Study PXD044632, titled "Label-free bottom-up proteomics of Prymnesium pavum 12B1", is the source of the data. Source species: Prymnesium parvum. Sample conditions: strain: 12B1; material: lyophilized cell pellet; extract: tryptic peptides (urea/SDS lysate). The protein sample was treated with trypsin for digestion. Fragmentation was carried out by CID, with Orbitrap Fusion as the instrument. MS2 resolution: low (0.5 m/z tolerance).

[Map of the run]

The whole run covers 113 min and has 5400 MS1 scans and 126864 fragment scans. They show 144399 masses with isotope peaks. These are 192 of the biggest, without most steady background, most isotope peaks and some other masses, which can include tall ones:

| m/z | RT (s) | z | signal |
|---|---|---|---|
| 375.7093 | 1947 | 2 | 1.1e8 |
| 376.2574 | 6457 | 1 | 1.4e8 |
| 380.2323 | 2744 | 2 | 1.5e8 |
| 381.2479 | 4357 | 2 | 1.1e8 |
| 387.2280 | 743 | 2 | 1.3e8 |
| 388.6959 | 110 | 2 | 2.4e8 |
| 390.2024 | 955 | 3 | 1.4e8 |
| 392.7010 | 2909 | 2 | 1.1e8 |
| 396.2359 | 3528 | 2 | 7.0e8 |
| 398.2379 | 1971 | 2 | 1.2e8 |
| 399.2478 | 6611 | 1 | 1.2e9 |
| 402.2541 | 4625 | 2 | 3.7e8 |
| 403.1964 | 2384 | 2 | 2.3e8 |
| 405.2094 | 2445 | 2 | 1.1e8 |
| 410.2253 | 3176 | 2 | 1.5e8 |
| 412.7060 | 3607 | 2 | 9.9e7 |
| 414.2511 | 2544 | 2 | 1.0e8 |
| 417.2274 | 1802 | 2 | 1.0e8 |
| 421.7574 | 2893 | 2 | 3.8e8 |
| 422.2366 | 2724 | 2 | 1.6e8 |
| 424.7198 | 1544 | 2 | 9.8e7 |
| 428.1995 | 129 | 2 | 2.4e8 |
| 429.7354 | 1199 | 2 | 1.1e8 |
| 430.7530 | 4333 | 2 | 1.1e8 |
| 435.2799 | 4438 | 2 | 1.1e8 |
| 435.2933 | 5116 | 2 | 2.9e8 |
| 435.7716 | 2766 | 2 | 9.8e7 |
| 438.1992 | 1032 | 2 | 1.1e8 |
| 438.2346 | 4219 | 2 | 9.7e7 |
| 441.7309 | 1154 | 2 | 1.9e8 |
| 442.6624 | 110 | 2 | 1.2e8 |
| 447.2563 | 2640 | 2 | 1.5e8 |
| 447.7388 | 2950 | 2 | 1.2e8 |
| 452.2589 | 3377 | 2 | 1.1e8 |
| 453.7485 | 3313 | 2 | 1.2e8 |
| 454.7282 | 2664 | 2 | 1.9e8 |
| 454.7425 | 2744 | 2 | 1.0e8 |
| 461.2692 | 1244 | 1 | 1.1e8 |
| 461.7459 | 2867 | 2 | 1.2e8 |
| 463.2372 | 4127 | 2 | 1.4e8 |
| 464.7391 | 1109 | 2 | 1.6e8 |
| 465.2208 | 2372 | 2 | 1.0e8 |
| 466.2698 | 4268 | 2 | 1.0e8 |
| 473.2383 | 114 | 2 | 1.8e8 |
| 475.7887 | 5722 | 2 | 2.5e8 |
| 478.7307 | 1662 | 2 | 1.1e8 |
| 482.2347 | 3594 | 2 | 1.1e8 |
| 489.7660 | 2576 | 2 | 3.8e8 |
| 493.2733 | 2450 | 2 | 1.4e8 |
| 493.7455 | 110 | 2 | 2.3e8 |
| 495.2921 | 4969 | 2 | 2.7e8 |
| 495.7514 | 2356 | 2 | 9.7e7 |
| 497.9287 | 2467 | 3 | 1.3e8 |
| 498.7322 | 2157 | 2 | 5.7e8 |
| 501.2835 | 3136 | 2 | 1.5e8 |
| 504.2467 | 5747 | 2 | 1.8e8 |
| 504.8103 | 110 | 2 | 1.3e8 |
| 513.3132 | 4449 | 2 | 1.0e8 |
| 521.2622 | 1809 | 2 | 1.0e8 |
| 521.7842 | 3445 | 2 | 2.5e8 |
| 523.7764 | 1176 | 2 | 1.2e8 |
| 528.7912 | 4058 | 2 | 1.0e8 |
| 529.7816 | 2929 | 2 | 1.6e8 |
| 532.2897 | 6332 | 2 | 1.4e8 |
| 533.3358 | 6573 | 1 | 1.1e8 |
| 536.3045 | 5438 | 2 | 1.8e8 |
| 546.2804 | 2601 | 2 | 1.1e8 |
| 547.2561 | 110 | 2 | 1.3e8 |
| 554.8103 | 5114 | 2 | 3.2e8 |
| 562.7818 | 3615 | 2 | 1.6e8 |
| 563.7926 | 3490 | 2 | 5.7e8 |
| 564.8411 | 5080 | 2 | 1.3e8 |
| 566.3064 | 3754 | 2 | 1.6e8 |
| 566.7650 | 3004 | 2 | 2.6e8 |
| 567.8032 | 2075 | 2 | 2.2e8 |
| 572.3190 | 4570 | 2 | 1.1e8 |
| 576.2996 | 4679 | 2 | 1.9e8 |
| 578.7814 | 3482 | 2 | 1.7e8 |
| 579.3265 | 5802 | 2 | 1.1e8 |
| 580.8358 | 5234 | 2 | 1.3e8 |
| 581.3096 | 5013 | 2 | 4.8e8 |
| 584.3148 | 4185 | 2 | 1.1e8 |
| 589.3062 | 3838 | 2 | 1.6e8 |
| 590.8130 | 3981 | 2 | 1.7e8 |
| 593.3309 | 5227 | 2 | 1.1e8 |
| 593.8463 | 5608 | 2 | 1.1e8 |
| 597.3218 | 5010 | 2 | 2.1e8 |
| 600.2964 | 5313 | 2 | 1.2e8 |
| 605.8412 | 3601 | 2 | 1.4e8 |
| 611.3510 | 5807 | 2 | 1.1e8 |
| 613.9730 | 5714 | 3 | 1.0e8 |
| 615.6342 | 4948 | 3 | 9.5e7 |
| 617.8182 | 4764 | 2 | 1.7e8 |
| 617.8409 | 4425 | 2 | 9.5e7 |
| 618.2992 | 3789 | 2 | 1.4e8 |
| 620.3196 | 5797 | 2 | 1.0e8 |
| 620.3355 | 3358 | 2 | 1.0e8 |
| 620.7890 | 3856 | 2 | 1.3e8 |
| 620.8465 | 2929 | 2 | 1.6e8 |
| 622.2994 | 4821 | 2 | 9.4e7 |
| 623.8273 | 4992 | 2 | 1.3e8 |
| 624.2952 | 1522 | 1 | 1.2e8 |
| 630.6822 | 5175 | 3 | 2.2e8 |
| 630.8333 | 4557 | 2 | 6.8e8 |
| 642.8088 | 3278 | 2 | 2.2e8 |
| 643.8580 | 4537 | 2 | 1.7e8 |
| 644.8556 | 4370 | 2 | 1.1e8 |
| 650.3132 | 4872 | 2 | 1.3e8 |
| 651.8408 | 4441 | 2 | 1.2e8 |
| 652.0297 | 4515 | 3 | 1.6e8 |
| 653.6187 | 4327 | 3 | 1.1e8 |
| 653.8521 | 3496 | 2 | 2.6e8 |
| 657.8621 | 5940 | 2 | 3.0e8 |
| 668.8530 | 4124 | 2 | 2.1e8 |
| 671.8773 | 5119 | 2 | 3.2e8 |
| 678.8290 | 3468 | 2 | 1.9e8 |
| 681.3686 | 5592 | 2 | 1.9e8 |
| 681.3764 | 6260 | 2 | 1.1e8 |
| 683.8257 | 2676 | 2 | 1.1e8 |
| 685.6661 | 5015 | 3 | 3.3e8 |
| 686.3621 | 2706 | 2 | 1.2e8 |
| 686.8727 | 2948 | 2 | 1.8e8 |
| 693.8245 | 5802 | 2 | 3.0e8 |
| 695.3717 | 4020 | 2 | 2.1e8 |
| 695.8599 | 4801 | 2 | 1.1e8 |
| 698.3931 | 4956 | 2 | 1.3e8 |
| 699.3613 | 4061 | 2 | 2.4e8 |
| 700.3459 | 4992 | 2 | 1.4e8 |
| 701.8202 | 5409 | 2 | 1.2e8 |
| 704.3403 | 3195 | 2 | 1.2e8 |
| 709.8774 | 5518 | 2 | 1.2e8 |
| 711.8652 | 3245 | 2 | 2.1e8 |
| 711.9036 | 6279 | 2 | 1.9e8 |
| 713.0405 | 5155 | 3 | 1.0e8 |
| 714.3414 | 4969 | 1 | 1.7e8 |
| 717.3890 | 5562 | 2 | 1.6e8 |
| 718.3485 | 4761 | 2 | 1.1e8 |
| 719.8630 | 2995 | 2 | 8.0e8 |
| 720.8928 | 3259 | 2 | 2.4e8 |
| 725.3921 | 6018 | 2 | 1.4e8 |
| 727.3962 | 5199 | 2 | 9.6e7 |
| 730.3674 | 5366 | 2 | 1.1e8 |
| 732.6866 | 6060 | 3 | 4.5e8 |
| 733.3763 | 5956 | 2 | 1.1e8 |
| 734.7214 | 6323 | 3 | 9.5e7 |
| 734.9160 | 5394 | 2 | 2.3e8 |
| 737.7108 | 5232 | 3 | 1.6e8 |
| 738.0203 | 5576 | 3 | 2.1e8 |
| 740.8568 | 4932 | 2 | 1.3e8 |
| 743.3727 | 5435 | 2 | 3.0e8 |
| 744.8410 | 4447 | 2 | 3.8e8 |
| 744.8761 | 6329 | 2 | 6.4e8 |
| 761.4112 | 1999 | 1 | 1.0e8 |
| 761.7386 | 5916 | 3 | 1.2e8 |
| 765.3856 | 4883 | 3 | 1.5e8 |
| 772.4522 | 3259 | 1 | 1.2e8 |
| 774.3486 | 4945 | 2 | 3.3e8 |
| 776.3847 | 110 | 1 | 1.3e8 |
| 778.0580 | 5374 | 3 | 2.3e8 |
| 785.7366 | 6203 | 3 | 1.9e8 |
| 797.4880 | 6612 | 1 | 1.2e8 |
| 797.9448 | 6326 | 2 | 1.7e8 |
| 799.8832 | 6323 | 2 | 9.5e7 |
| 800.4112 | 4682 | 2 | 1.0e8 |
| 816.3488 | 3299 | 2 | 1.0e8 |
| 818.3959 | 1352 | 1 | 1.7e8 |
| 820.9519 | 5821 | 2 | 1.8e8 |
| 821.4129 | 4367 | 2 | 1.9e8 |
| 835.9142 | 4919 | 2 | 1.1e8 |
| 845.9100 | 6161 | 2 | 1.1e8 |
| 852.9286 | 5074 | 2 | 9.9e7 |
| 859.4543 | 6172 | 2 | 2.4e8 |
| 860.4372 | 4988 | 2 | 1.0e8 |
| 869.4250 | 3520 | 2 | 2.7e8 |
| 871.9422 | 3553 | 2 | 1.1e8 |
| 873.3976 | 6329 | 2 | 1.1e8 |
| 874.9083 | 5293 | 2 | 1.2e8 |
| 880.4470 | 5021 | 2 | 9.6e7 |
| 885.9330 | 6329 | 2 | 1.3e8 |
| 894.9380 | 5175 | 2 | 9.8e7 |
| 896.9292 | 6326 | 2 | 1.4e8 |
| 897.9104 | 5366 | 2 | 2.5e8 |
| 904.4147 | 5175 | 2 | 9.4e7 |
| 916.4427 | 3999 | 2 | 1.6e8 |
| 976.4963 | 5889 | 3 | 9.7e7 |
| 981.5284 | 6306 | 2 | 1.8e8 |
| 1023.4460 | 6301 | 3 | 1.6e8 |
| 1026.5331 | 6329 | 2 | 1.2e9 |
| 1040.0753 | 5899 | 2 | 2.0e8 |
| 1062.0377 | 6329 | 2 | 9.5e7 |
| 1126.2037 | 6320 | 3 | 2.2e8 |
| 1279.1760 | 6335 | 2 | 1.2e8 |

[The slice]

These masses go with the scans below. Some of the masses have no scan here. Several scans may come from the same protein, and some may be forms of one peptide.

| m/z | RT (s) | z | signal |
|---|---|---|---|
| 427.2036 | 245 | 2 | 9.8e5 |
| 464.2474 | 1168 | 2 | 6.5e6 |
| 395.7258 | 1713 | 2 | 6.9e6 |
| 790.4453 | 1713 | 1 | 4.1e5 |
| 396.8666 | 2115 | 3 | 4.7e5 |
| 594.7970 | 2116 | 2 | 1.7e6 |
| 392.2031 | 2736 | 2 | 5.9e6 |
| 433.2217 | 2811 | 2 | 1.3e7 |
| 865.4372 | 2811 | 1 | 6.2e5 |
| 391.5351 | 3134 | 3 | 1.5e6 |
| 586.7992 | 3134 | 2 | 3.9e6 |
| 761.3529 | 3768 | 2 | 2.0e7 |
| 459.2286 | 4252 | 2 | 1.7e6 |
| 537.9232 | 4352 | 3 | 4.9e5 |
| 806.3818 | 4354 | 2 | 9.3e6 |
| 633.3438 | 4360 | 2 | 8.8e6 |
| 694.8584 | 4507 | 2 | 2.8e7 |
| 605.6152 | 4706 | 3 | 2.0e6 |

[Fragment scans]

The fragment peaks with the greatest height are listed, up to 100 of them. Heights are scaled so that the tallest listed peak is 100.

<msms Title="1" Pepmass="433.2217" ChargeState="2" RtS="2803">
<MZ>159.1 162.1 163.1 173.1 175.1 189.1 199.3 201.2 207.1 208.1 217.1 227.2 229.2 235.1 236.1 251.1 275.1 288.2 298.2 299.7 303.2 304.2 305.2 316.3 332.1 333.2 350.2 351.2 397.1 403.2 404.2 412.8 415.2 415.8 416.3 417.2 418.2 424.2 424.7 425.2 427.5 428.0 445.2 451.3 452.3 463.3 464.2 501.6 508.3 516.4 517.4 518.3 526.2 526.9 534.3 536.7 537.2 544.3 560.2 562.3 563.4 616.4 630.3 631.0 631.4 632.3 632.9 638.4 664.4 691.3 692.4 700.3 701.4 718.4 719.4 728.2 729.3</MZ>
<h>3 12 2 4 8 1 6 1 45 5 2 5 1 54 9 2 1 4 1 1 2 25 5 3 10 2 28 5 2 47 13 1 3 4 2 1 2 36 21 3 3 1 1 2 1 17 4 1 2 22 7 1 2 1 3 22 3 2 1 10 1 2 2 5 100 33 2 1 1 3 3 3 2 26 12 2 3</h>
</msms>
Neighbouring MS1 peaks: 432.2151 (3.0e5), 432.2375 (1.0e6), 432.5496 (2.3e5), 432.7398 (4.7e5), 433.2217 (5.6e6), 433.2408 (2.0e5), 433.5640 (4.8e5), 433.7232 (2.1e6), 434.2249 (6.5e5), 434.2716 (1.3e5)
Best candidate: FSDLVER
Probability correct: 99%
Labelled peaks:
  175.1 y1
  207.1 a2
  235.1 b2
  304.2 y2
  316.3 y5^2
  332.1 b3-18
  350.2 b3
  351.2 b3+i
  403.2 y3
  404.2 y3+i
  424.2 precursor-18^2
  463.3 b4
  464.2 b4+i
  516.4 y4
  517.4 y4+i
  534.3 a5
  562.3 b5
  563.4 b5+i
  631.4 y5
  632.3 y5+i
  691.3 b6
  718.4 y6
  719.4 y6+i

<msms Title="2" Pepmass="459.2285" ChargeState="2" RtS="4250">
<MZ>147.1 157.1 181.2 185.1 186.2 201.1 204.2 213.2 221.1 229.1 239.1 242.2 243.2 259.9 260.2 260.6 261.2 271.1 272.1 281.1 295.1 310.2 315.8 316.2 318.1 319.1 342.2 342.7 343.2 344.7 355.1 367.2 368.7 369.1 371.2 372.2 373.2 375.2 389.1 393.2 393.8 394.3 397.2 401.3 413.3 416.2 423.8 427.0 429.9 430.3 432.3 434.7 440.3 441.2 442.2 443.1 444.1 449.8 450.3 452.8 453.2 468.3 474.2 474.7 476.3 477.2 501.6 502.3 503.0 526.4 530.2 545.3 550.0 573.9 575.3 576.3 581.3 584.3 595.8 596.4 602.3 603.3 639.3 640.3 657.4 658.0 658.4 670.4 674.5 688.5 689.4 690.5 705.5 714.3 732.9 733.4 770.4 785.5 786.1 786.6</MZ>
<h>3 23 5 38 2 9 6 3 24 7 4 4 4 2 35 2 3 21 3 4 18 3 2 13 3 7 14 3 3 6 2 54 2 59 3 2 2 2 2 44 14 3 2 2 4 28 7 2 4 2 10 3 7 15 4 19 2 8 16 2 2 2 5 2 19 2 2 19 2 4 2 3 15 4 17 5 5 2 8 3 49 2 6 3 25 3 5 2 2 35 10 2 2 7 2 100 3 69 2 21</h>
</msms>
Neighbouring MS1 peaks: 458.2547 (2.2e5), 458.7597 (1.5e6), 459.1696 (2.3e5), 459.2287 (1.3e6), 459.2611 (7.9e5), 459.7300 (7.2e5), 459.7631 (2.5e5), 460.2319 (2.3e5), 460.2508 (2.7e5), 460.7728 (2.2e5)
Best candidate: ALMWPDGK
Probability correct: 99%
Labelled peaks:
  147.1 y1
  157.1 a2
  185.1 b2
  204.2 y2
  316.2 b3
  319.1 y3
  367.2 y6^2
  416.2 y4
  450.3 precursor-18^2
  502.3 b4
  581.3 b5-18
  602.3 y5
  603.3 y5+i
  714.3 b6
  733.4 y6

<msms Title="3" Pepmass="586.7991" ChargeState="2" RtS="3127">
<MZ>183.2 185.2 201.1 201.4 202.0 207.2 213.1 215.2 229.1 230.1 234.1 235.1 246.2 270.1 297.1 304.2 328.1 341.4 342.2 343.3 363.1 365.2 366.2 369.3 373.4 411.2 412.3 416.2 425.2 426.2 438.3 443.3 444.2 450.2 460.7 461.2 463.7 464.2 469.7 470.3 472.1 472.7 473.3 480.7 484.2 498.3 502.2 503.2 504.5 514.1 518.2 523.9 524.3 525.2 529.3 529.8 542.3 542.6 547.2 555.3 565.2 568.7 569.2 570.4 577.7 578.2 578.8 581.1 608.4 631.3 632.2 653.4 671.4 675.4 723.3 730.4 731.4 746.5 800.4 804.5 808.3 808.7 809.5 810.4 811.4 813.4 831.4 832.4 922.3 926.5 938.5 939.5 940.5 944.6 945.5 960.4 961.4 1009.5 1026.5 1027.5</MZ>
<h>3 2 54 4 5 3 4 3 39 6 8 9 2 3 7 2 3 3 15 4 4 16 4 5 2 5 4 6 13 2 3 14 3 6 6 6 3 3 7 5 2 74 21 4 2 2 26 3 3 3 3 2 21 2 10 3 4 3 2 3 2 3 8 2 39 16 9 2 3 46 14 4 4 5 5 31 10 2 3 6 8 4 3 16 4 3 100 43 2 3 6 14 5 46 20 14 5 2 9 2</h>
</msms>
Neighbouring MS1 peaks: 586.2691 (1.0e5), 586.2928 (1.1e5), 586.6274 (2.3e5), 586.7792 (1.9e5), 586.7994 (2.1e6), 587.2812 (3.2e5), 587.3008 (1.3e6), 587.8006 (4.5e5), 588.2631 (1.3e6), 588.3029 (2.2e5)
Best candidate: DIITVEHMSK
Probability correct: 99%
Labelled peaks:
  201.1 a2
  229.1 b2
  234.1 y2
  342.2 b3
  365.2 y3
  366.2 y3+i
  425.2 b4-18
  426.2 b4-18+i
  443.3 b4
  444.2 b4+i
  472.7 y8^2
  484.2 y4-18
  502.2 y4
  503.2 y4+i
  524.3 b5-18
  525.2 b5-18+i
  529.3 y9^2
  542.3 b5
  577.7 precursor-18^2
  631.3 y5
  632.2 y5+i
  653.4 b6-18
  671.4 b6
  730.4 y6
  731.4 y6+i
  813.4 y7-18
  831.4 y7
  832.4 y7+i
  926.5 y8-18
  939.5 b8
  940.5 b8+i
  944.6 y8
  945.5 y8+i
  1026.5 b9
  1027.5 b9+i

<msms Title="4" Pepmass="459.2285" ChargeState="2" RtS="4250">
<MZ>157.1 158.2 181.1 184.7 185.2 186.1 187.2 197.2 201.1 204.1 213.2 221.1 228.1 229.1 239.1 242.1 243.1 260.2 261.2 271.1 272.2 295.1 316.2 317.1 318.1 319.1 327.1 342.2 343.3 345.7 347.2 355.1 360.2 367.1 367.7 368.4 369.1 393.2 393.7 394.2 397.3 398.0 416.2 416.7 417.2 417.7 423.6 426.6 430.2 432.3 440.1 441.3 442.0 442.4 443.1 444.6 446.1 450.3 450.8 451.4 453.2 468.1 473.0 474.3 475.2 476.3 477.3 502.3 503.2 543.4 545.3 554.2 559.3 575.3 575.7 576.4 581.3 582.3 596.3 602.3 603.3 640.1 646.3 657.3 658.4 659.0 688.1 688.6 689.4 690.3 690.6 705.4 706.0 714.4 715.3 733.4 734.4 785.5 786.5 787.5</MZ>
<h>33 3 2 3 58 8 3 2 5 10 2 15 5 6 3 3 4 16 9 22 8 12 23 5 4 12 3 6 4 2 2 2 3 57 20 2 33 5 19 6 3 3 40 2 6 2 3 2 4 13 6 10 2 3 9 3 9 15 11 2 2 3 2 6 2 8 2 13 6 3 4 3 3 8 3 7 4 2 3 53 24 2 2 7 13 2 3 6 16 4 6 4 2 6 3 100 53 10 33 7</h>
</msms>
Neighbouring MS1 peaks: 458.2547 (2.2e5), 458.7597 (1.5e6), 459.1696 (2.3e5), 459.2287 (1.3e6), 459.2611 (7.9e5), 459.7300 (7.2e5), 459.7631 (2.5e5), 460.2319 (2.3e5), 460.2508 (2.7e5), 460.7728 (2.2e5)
The same precursor as scan 2 and at about the same time. Shared peaks include that scan's b4, b6, y2, y3, y4, y5, y6 and y6^2.
Best candidate: ALMWPDGK
Probability correct: 99%
Labelled peaks:
  157.1 a2
  185.2 b2
  204.1 y2
  316.2 b3
  319.1 y3
  367.1 y6^2
  416.2 y4
  450.3 precursor-18^2
  502.3 b4
  503.2 b4+i
  581.3 b5-18
  602.3 y5
  603.3 y5+i
  714.4 b6
  733.4 y6
  734.4 y6+i

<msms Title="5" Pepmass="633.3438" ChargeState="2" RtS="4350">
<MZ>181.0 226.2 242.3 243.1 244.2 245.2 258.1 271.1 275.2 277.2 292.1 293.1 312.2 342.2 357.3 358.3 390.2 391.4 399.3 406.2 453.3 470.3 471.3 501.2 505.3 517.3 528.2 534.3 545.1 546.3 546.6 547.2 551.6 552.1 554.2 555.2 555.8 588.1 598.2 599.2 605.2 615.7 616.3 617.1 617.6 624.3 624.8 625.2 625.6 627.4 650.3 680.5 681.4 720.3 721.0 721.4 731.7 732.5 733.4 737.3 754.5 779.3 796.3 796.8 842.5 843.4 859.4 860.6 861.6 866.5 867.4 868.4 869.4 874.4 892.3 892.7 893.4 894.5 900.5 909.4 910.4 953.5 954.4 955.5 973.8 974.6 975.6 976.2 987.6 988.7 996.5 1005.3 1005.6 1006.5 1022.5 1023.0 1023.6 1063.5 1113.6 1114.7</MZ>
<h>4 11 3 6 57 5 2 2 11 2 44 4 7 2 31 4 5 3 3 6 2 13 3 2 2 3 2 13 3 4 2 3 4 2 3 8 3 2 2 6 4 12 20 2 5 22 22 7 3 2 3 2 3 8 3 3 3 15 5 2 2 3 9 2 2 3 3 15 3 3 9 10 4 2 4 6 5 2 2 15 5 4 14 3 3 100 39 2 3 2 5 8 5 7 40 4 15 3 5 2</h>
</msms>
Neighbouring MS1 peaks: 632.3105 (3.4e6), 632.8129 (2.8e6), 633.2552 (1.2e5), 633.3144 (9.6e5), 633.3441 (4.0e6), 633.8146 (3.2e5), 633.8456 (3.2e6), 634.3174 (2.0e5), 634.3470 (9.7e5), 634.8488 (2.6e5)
Best candidate: YQNQVYLLPK
Probability correct: 99%
Labelled peaks:
  226.2 y2-18
  244.2 y2
  275.2 b2-17
  292.1 b2
  357.3 y3
  358.3 y3+i
  406.2 b3
  470.3 y4
  471.3 y4+i
  534.3 b4
  616.3 b5-17
  624.3 precursor-18^2
  732.5 y6
  733.4 y6+i
  796.3 b6
  860.6 y7
  861.6 y7+i
  909.4 b7
  910.4 b7+i
  974.6 y8
  975.6 y8+i
  1005.6 b8-17
  1022.5 b8

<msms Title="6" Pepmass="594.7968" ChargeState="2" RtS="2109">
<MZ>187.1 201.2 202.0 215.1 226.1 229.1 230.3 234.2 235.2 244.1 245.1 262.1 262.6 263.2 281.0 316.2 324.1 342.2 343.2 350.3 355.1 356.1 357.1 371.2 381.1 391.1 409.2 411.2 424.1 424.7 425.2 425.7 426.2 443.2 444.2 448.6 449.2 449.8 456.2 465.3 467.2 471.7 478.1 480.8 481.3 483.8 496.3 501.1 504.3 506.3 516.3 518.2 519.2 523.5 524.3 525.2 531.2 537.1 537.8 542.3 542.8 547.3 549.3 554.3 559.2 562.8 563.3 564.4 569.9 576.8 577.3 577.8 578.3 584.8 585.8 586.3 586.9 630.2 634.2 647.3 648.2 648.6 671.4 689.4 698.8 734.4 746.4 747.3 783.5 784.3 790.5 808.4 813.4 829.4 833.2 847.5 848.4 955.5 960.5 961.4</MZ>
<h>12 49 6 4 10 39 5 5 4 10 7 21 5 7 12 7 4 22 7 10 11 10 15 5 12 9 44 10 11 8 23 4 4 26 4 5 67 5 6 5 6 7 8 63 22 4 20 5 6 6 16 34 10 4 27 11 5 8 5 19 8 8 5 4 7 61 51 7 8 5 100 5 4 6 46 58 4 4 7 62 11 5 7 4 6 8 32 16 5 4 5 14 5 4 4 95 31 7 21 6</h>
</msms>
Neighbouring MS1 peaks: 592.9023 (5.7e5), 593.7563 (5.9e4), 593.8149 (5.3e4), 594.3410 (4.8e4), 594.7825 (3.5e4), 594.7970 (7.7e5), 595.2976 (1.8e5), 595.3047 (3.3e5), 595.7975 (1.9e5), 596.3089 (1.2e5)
Relative to scan 3, this peptide measures about 16.00 Da heavier. Shared peaks include scan 3's b2, b3, b4, b5, b6 and y2. Shifted by that mass: scan 3's b8 to 955.5, y3 to 381.1, y4 to 518.2, y5 to 647.3, y6 to 746.4.
Best candidate: DIITVEHM[Oxidation]SK
Probability correct: 99%
Labelled peaks:
  201.2 a2
  229.1 b2
  234.2 y2
  342.2 b3
  381.1 y3
  425.2 b4-18
  443.2 b4
  444.2 b4+i
  480.8 y8^2
  518.2 y4
  519.2 y4+i
  524.3 b5-18
  525.2 b5-18+i
  542.3 b5
  586.3 precursor-18^2
  647.3 y5
  648.2 y5+i
  671.4 b6
  746.4 y6
  747.3 y6+i
  808.4 b7
  829.4 y7-18
  847.5 y7
  848.4 y7+i
  955.5 b8
  960.5 y8
  961.4 y8+i

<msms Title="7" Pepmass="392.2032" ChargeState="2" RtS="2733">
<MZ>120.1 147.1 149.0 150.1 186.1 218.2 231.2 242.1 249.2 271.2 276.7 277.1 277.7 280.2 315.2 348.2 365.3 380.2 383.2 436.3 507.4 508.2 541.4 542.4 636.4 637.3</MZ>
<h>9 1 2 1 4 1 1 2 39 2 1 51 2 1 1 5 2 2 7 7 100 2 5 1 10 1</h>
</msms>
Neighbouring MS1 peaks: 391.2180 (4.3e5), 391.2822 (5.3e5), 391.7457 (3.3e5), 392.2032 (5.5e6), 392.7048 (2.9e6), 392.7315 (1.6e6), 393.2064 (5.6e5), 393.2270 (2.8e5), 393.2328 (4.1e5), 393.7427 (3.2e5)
Best candidate: FEAAFAK
Probability correct: 99%
Labelled peaks:
  147.1 y1
  218.2 y2
  249.2 a2
  277.1 b2
  348.2 b3
  365.3 y3
  383.2 precursor-18^2
  436.3 y4
  507.4 y5
  508.2 y5+i
  636.4 y6

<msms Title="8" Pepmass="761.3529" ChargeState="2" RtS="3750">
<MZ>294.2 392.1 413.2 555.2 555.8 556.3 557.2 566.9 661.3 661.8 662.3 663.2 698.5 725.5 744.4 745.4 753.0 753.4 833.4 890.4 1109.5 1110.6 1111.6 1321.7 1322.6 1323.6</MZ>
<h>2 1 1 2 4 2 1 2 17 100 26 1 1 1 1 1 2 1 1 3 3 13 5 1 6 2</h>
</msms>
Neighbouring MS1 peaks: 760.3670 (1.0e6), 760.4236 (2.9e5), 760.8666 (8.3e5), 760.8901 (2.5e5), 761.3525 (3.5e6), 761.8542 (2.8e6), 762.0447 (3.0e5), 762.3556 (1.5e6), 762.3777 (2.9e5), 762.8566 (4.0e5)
Best candidate: SLPDPSTTDNAEFK
Probability correct: 90%
Labelled peaks:
  294.2 y2
  413.2 b4
  661.3 y12^2
  1109.5 y10

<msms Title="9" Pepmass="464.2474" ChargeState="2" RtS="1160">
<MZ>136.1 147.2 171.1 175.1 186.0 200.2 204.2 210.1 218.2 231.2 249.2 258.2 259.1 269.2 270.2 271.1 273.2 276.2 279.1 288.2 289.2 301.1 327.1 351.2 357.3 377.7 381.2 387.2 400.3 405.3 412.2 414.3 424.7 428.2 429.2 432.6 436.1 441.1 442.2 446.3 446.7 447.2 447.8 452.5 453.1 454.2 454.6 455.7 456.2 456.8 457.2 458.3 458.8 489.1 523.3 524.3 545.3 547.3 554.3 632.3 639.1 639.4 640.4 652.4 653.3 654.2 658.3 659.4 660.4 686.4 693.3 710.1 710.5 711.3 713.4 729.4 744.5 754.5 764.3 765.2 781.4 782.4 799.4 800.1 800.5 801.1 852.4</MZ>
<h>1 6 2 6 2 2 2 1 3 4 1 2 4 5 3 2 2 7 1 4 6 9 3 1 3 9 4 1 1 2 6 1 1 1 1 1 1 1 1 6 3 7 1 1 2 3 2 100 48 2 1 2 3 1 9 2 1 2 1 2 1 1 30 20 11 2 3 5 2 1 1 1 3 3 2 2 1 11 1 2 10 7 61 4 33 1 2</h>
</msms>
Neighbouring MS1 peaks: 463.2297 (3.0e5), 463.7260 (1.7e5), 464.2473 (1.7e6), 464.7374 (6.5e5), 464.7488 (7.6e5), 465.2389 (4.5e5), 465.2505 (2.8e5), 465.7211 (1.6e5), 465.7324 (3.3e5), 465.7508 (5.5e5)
Best candidate: KFEAAYAK
Probability correct: 99%
Labelled peaks:
  147.2 y1
  218.2 y2
  259.1 b2-17
  276.2 b2
  381.2 y3
  405.3 b3
  455.7 precursor-18^2
  523.3 y5
  524.3 y5+i
  547.3 b5
  652.4 y6
  653.3 y6+i
  710.5 b6
  781.4 b7
  799.4 y7

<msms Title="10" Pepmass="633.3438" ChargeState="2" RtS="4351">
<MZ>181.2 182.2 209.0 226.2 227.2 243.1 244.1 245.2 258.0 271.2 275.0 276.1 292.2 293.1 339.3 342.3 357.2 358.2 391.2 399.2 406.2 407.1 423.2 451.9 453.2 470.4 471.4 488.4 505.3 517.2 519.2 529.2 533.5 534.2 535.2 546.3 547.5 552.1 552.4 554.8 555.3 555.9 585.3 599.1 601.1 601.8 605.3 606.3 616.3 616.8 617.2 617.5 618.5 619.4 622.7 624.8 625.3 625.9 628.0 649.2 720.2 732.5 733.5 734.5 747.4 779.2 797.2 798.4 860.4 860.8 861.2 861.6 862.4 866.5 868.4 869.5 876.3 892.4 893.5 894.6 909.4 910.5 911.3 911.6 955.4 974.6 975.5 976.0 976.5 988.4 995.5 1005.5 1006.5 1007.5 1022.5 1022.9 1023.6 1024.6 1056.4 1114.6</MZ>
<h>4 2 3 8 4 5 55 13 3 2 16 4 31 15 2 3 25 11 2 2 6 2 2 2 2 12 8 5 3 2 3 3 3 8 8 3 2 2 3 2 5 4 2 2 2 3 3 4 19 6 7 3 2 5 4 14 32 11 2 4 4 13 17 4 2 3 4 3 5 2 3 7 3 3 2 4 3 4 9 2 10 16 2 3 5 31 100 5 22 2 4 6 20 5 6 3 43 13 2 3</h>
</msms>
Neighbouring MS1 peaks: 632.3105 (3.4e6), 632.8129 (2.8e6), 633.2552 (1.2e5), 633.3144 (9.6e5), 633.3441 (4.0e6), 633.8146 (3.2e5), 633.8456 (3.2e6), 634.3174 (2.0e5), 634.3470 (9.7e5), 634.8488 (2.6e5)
The same precursor as scan 5 and at about the same time. Recurring here: that scan's b4, b7, b8, y2, y3, y4, y6 and y8.
Best candidate: YQNQVYLLPK
Probability correct: 99%
Labelled peaks:
  226.2 y2-18
  244.1 y2
  275.0 b2-17
  292.2 b2
  339.3 y3-18
  357.2 y3
  406.2 b3
  407.1 b3+i
  470.4 y4
  517.2 b4-17
  534.2 b4
  616.3 b5-17
  625.3 precursor-17^2
  732.5 y6
  892.4 b7-17
  909.4 b7
  974.6 y8
  1005.5 b8-17
  1022.5 b8

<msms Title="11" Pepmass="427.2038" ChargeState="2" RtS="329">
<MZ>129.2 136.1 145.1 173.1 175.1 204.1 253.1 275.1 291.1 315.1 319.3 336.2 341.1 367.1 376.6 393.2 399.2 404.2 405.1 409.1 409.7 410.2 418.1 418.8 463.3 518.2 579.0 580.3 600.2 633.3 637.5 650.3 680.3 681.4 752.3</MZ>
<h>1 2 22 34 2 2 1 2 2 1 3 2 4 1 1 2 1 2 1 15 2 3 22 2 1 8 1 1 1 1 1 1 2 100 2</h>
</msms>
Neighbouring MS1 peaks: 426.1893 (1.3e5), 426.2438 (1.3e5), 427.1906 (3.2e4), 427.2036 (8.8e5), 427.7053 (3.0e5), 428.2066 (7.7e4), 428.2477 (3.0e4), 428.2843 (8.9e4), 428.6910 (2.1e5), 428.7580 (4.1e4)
Best candidate: TAYNEAGK
Probability correct: 99%
Labelled peaks:
  136.1 Y immonium
  145.1 a2
  173.1 b2
  204.1 y2
  275.1 y3
  336.2 b3
  341.1 y6^2
  418.1 precursor-18^2
  518.2 y5
  650.3 b6
  681.4 y6
  752.3 y7

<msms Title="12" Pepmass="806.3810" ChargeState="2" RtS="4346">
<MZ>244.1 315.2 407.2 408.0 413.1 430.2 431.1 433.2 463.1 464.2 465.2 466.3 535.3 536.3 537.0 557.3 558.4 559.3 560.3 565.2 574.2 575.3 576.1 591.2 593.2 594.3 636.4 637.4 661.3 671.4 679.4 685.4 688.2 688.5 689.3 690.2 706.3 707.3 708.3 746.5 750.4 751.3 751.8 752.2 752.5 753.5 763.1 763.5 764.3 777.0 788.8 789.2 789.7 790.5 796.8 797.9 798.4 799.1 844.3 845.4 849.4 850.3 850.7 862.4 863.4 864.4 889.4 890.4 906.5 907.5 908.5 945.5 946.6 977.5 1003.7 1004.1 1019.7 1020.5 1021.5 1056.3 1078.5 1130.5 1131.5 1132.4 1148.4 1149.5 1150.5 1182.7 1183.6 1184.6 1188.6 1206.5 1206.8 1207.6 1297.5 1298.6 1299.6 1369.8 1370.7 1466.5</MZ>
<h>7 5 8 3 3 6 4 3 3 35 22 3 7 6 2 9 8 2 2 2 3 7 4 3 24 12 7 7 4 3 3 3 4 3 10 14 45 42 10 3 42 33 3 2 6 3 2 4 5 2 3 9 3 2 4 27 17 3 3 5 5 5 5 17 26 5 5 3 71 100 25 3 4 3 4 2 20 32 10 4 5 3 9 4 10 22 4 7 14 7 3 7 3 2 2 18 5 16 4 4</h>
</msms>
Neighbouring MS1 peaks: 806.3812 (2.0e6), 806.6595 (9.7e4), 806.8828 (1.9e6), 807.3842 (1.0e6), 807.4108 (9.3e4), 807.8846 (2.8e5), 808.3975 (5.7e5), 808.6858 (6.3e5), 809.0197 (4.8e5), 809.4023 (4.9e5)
Best candidate: DQADYIGVNTAGPYK
Probability correct: 99%
Labelled peaks:
  244.1 b2
  315.2 b3
  407.2 y3
  413.1 b4-17
  430.2 b4
  464.2 y4
  535.3 y5
  565.2 a5
  575.3 b5-18
  593.2 b5
  594.3 b5+i
  636.4 y6
  689.3 b6-17
  706.3 b6
  750.4 y7
  763.5 b7
  845.4 b8-17
  849.4 y8
  862.4 b8
  906.5 y9
  1019.7 y10
  1130.5 b11-18
  1131.5 b11-17
  1132.4 b11-17+i
  1148.4 b11
  1182.7 y11
  1188.6 b12-17

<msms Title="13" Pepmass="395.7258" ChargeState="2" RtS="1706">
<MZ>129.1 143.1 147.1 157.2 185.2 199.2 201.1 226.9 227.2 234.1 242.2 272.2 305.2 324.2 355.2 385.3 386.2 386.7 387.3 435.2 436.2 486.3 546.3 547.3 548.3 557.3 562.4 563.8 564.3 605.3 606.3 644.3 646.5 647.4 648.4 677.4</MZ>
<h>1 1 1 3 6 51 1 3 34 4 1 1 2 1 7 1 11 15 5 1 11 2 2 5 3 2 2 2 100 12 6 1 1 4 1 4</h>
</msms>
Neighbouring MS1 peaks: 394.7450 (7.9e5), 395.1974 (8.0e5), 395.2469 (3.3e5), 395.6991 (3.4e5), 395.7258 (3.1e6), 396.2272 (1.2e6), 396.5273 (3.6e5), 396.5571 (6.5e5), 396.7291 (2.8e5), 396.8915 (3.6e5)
Best candidate: LIQMASK
Probability correct: 99%
Labelled peaks:
  147.1 y1
  199.2 a2
  227.2 b2
  234.1 y2
  305.2 y3
  355.2 b3
  386.7 precursor-18^2
  436.2 y4
  486.3 b4
  546.3 y5-18
  547.3 y5-17
  557.3 b5
  564.3 y5
  644.3 b6
  677.4 y6

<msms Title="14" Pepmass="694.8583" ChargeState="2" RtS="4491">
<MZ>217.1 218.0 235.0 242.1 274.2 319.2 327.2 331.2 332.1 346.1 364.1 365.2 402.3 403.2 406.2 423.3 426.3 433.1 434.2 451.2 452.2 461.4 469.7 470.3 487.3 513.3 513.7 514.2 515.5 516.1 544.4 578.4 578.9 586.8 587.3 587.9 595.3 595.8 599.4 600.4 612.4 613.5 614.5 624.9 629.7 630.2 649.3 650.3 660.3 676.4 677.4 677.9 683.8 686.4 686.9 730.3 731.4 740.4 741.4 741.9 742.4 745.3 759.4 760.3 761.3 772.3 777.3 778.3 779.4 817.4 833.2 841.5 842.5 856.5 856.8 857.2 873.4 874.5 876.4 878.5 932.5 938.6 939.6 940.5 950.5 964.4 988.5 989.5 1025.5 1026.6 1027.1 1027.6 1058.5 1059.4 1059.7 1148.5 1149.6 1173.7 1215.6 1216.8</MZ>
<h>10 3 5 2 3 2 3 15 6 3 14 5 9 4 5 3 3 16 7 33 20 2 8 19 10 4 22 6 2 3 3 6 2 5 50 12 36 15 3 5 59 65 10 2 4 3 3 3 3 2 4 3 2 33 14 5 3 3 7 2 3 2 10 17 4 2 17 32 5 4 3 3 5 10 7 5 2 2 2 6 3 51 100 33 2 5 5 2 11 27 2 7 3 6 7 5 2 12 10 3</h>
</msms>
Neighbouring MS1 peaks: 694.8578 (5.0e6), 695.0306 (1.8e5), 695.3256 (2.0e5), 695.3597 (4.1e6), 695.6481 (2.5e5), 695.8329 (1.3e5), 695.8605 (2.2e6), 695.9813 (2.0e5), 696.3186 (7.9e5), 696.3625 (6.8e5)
Best candidate: SEFSPTQPLAGVR
Probability correct: 99%
Labelled peaks:
  217.1 b2
  274.2 y2
  331.2 y3
  346.1 b3-18
  364.1 b3
  365.2 b3+i
  402.3 y4
  423.3 a4
  433.1 b4-18
  451.2 b4
  595.3 y6-17
  612.4 y6
  649.3 b6
  740.4 y7
  759.4 b7-18
  760.3 b7-17
  761.3 b7-17+i
  777.3 b7
  841.5 y8
  856.5 b8-18
  938.6 y9
  1025.5 y10
  1058.5 b10

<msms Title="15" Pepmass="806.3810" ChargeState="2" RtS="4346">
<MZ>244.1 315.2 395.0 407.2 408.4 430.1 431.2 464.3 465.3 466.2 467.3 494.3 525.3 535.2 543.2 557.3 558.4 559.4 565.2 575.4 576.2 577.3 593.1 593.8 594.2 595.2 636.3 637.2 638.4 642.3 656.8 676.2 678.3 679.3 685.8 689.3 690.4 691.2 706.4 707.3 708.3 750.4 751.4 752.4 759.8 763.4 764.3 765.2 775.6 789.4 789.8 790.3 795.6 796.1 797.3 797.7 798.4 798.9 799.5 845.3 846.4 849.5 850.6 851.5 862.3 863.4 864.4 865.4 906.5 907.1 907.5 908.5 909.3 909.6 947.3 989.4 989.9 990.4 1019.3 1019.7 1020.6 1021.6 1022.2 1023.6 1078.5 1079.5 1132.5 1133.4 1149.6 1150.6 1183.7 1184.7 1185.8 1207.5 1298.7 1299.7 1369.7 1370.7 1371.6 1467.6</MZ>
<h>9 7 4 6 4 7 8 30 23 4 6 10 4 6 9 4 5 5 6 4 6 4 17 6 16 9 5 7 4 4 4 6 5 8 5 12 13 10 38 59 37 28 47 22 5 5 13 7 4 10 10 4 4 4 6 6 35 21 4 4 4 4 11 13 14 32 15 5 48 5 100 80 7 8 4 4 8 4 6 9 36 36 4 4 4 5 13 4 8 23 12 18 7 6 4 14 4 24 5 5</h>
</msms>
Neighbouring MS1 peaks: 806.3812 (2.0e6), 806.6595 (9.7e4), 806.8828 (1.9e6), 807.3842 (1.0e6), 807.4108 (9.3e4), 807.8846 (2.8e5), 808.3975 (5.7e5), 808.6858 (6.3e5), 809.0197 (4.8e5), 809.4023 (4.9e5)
The same precursor as scan 12 and at about the same time. The peaks in common include that scan's y3, y4, y5, y6, y7, y8, y9 and y10.
Best candidate: DQADYIGVNTAGPYK
Probability correct: 99%
Labelled peaks:
  244.1 b2
  315.2 b3
  407.2 y3
  430.1 b4
  464.3 y4
  535.2 y5
  565.2 a5
  576.2 b5-17
  593.1 b5
  636.3 y6
  678.3 a6
  689.3 b6-17
  706.4 b6
  750.4 y7
  763.4 b7
  849.5 y8
  862.3 b8
  906.5 y9
  1019.7 y10

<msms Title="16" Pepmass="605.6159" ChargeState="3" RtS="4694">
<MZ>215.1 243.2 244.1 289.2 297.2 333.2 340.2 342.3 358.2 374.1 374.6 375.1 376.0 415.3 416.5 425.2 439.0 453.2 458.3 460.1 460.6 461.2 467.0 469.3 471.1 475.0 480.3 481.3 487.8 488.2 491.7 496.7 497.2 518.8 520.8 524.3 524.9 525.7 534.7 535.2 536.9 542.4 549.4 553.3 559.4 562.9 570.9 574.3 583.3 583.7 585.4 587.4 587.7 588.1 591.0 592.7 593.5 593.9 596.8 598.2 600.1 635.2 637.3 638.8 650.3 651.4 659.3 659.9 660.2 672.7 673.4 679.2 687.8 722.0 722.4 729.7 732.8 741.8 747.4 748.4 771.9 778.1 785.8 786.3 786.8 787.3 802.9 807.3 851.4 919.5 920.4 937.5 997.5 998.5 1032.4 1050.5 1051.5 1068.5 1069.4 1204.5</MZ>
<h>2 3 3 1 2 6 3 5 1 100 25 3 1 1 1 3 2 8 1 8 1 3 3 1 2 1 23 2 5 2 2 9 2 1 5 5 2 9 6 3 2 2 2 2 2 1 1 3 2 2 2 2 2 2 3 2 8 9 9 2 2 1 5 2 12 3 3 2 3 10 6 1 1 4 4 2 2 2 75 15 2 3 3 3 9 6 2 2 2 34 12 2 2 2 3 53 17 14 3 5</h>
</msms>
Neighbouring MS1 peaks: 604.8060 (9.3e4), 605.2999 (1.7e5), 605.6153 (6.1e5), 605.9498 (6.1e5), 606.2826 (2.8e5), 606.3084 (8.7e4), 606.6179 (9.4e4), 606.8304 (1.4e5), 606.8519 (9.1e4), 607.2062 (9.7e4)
Best candidate: ELDLAEHEMPGLM[Oxidation]SAR
Probability correct: 99%
Labelled peaks:
  215.1 a2
  243.2 b2
  297.2 y5^2
  333.2 y3
  340.2 b3-18
  374.1 y7^2
  453.2 b4-18
  460.1 b8-18^2
  480.3 y4
  481.3 y4+i
  524.3 b5-18
  525.7 b9-18^2
  534.7 b9^2
  583.3 b10^2
  593.5 y5
  637.3 y11^2
  650.3 y6
  651.4 y6+i
  672.7 y12^2
  747.4 y7
  748.4 y7+i
  786.8 y14^2
  919.5 b8-18
  920.4 b8-18+i
  937.5 b8
  1050.5 b9-18
  1051.5 b9-18+i
  1068.5 b9
  1069.4 b9+i

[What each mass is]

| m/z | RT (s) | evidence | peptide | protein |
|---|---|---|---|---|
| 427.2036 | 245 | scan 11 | TAYNEAGK | a variant or close relative of Multifunctional fusion protein (A0AB34JV15) |
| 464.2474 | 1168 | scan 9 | KFEAAYAK | a variant or close relative of Multifunctional fusion protein (A0AB34JV15) |
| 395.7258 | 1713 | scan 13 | LIQMASK | a variant or close relative of Multifunctional fusion protein (A0AB34JV15) |
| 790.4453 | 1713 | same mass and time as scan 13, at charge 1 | LIQMASK | a variant or close relative of Multifunctional fusion protein (A0AB34JV15) |
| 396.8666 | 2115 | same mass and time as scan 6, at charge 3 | DIITVEHM[Oxidation]SK | a variant or close relative of Multifunctional fusion protein (A0AB34JV15) |
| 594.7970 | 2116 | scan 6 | DIITVEHM[Oxidation]SK | a variant or close relative of Multifunctional fusion protein (A0AB34JV15) |
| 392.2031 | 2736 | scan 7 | FEAAFAK | a variant or close relative of Multifunctional fusion protein (A0AB34JV15) |
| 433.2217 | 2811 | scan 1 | FSDLVER | a variant or close relative of Multifunctional fusion protein (A0AB34JV15) |
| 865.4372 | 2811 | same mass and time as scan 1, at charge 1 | FSDLVER | a variant or close relative of Multifunctional fusion protein (A0AB34JV15) |
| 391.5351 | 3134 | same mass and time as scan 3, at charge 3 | DIITVEHMSK | a variant or close relative of Multifunctional fusion protein (A0AB34JV15) |
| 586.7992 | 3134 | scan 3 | DIITVEHMSK | a variant or close relative of Multifunctional fusion protein (A0AB34JV15) |
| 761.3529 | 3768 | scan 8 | SLPDPSTTDNAEFK | a variant or close relative of Multifunctional fusion protein (A0AB34JV15) |
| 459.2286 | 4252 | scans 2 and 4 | ALMWPDGK | a variant or close relative of Multifunctional fusion protein (A0AB34JV15) |
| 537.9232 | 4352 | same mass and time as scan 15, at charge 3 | DQADYIGVNTAGPYK | a variant or close relative of Multifunctional fusion protein (A0AB34JV15) |
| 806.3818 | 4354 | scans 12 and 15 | DQADYIGVNTAGPYK | a variant or close relative of Multifunctional fusion protein (A0AB34JV15) |
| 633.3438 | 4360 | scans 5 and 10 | YQNQVYLLPK | a variant or close relative of Multifunctional fusion protein (A0AB34JV15) |
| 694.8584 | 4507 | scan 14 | SEFSPTQPLAGVR | a variant or close relative of Multifunctional fusion protein (A0AB34JV15) |
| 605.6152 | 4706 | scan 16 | ELDLAEHEMPGLM[Oxidation]SAR | a variant or close relative of Multifunctional fusion protein (A0AB34JV15) |

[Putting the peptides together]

- Scans 1, 2, 3, 4, 5, 6, 7, 8, 9, 10, 11, 12, 13, 14, 15 and 16: 12 peptides of Multifunctional fusion protein (AB1Y20_019795, A0AB34JV15) or of its close relatives.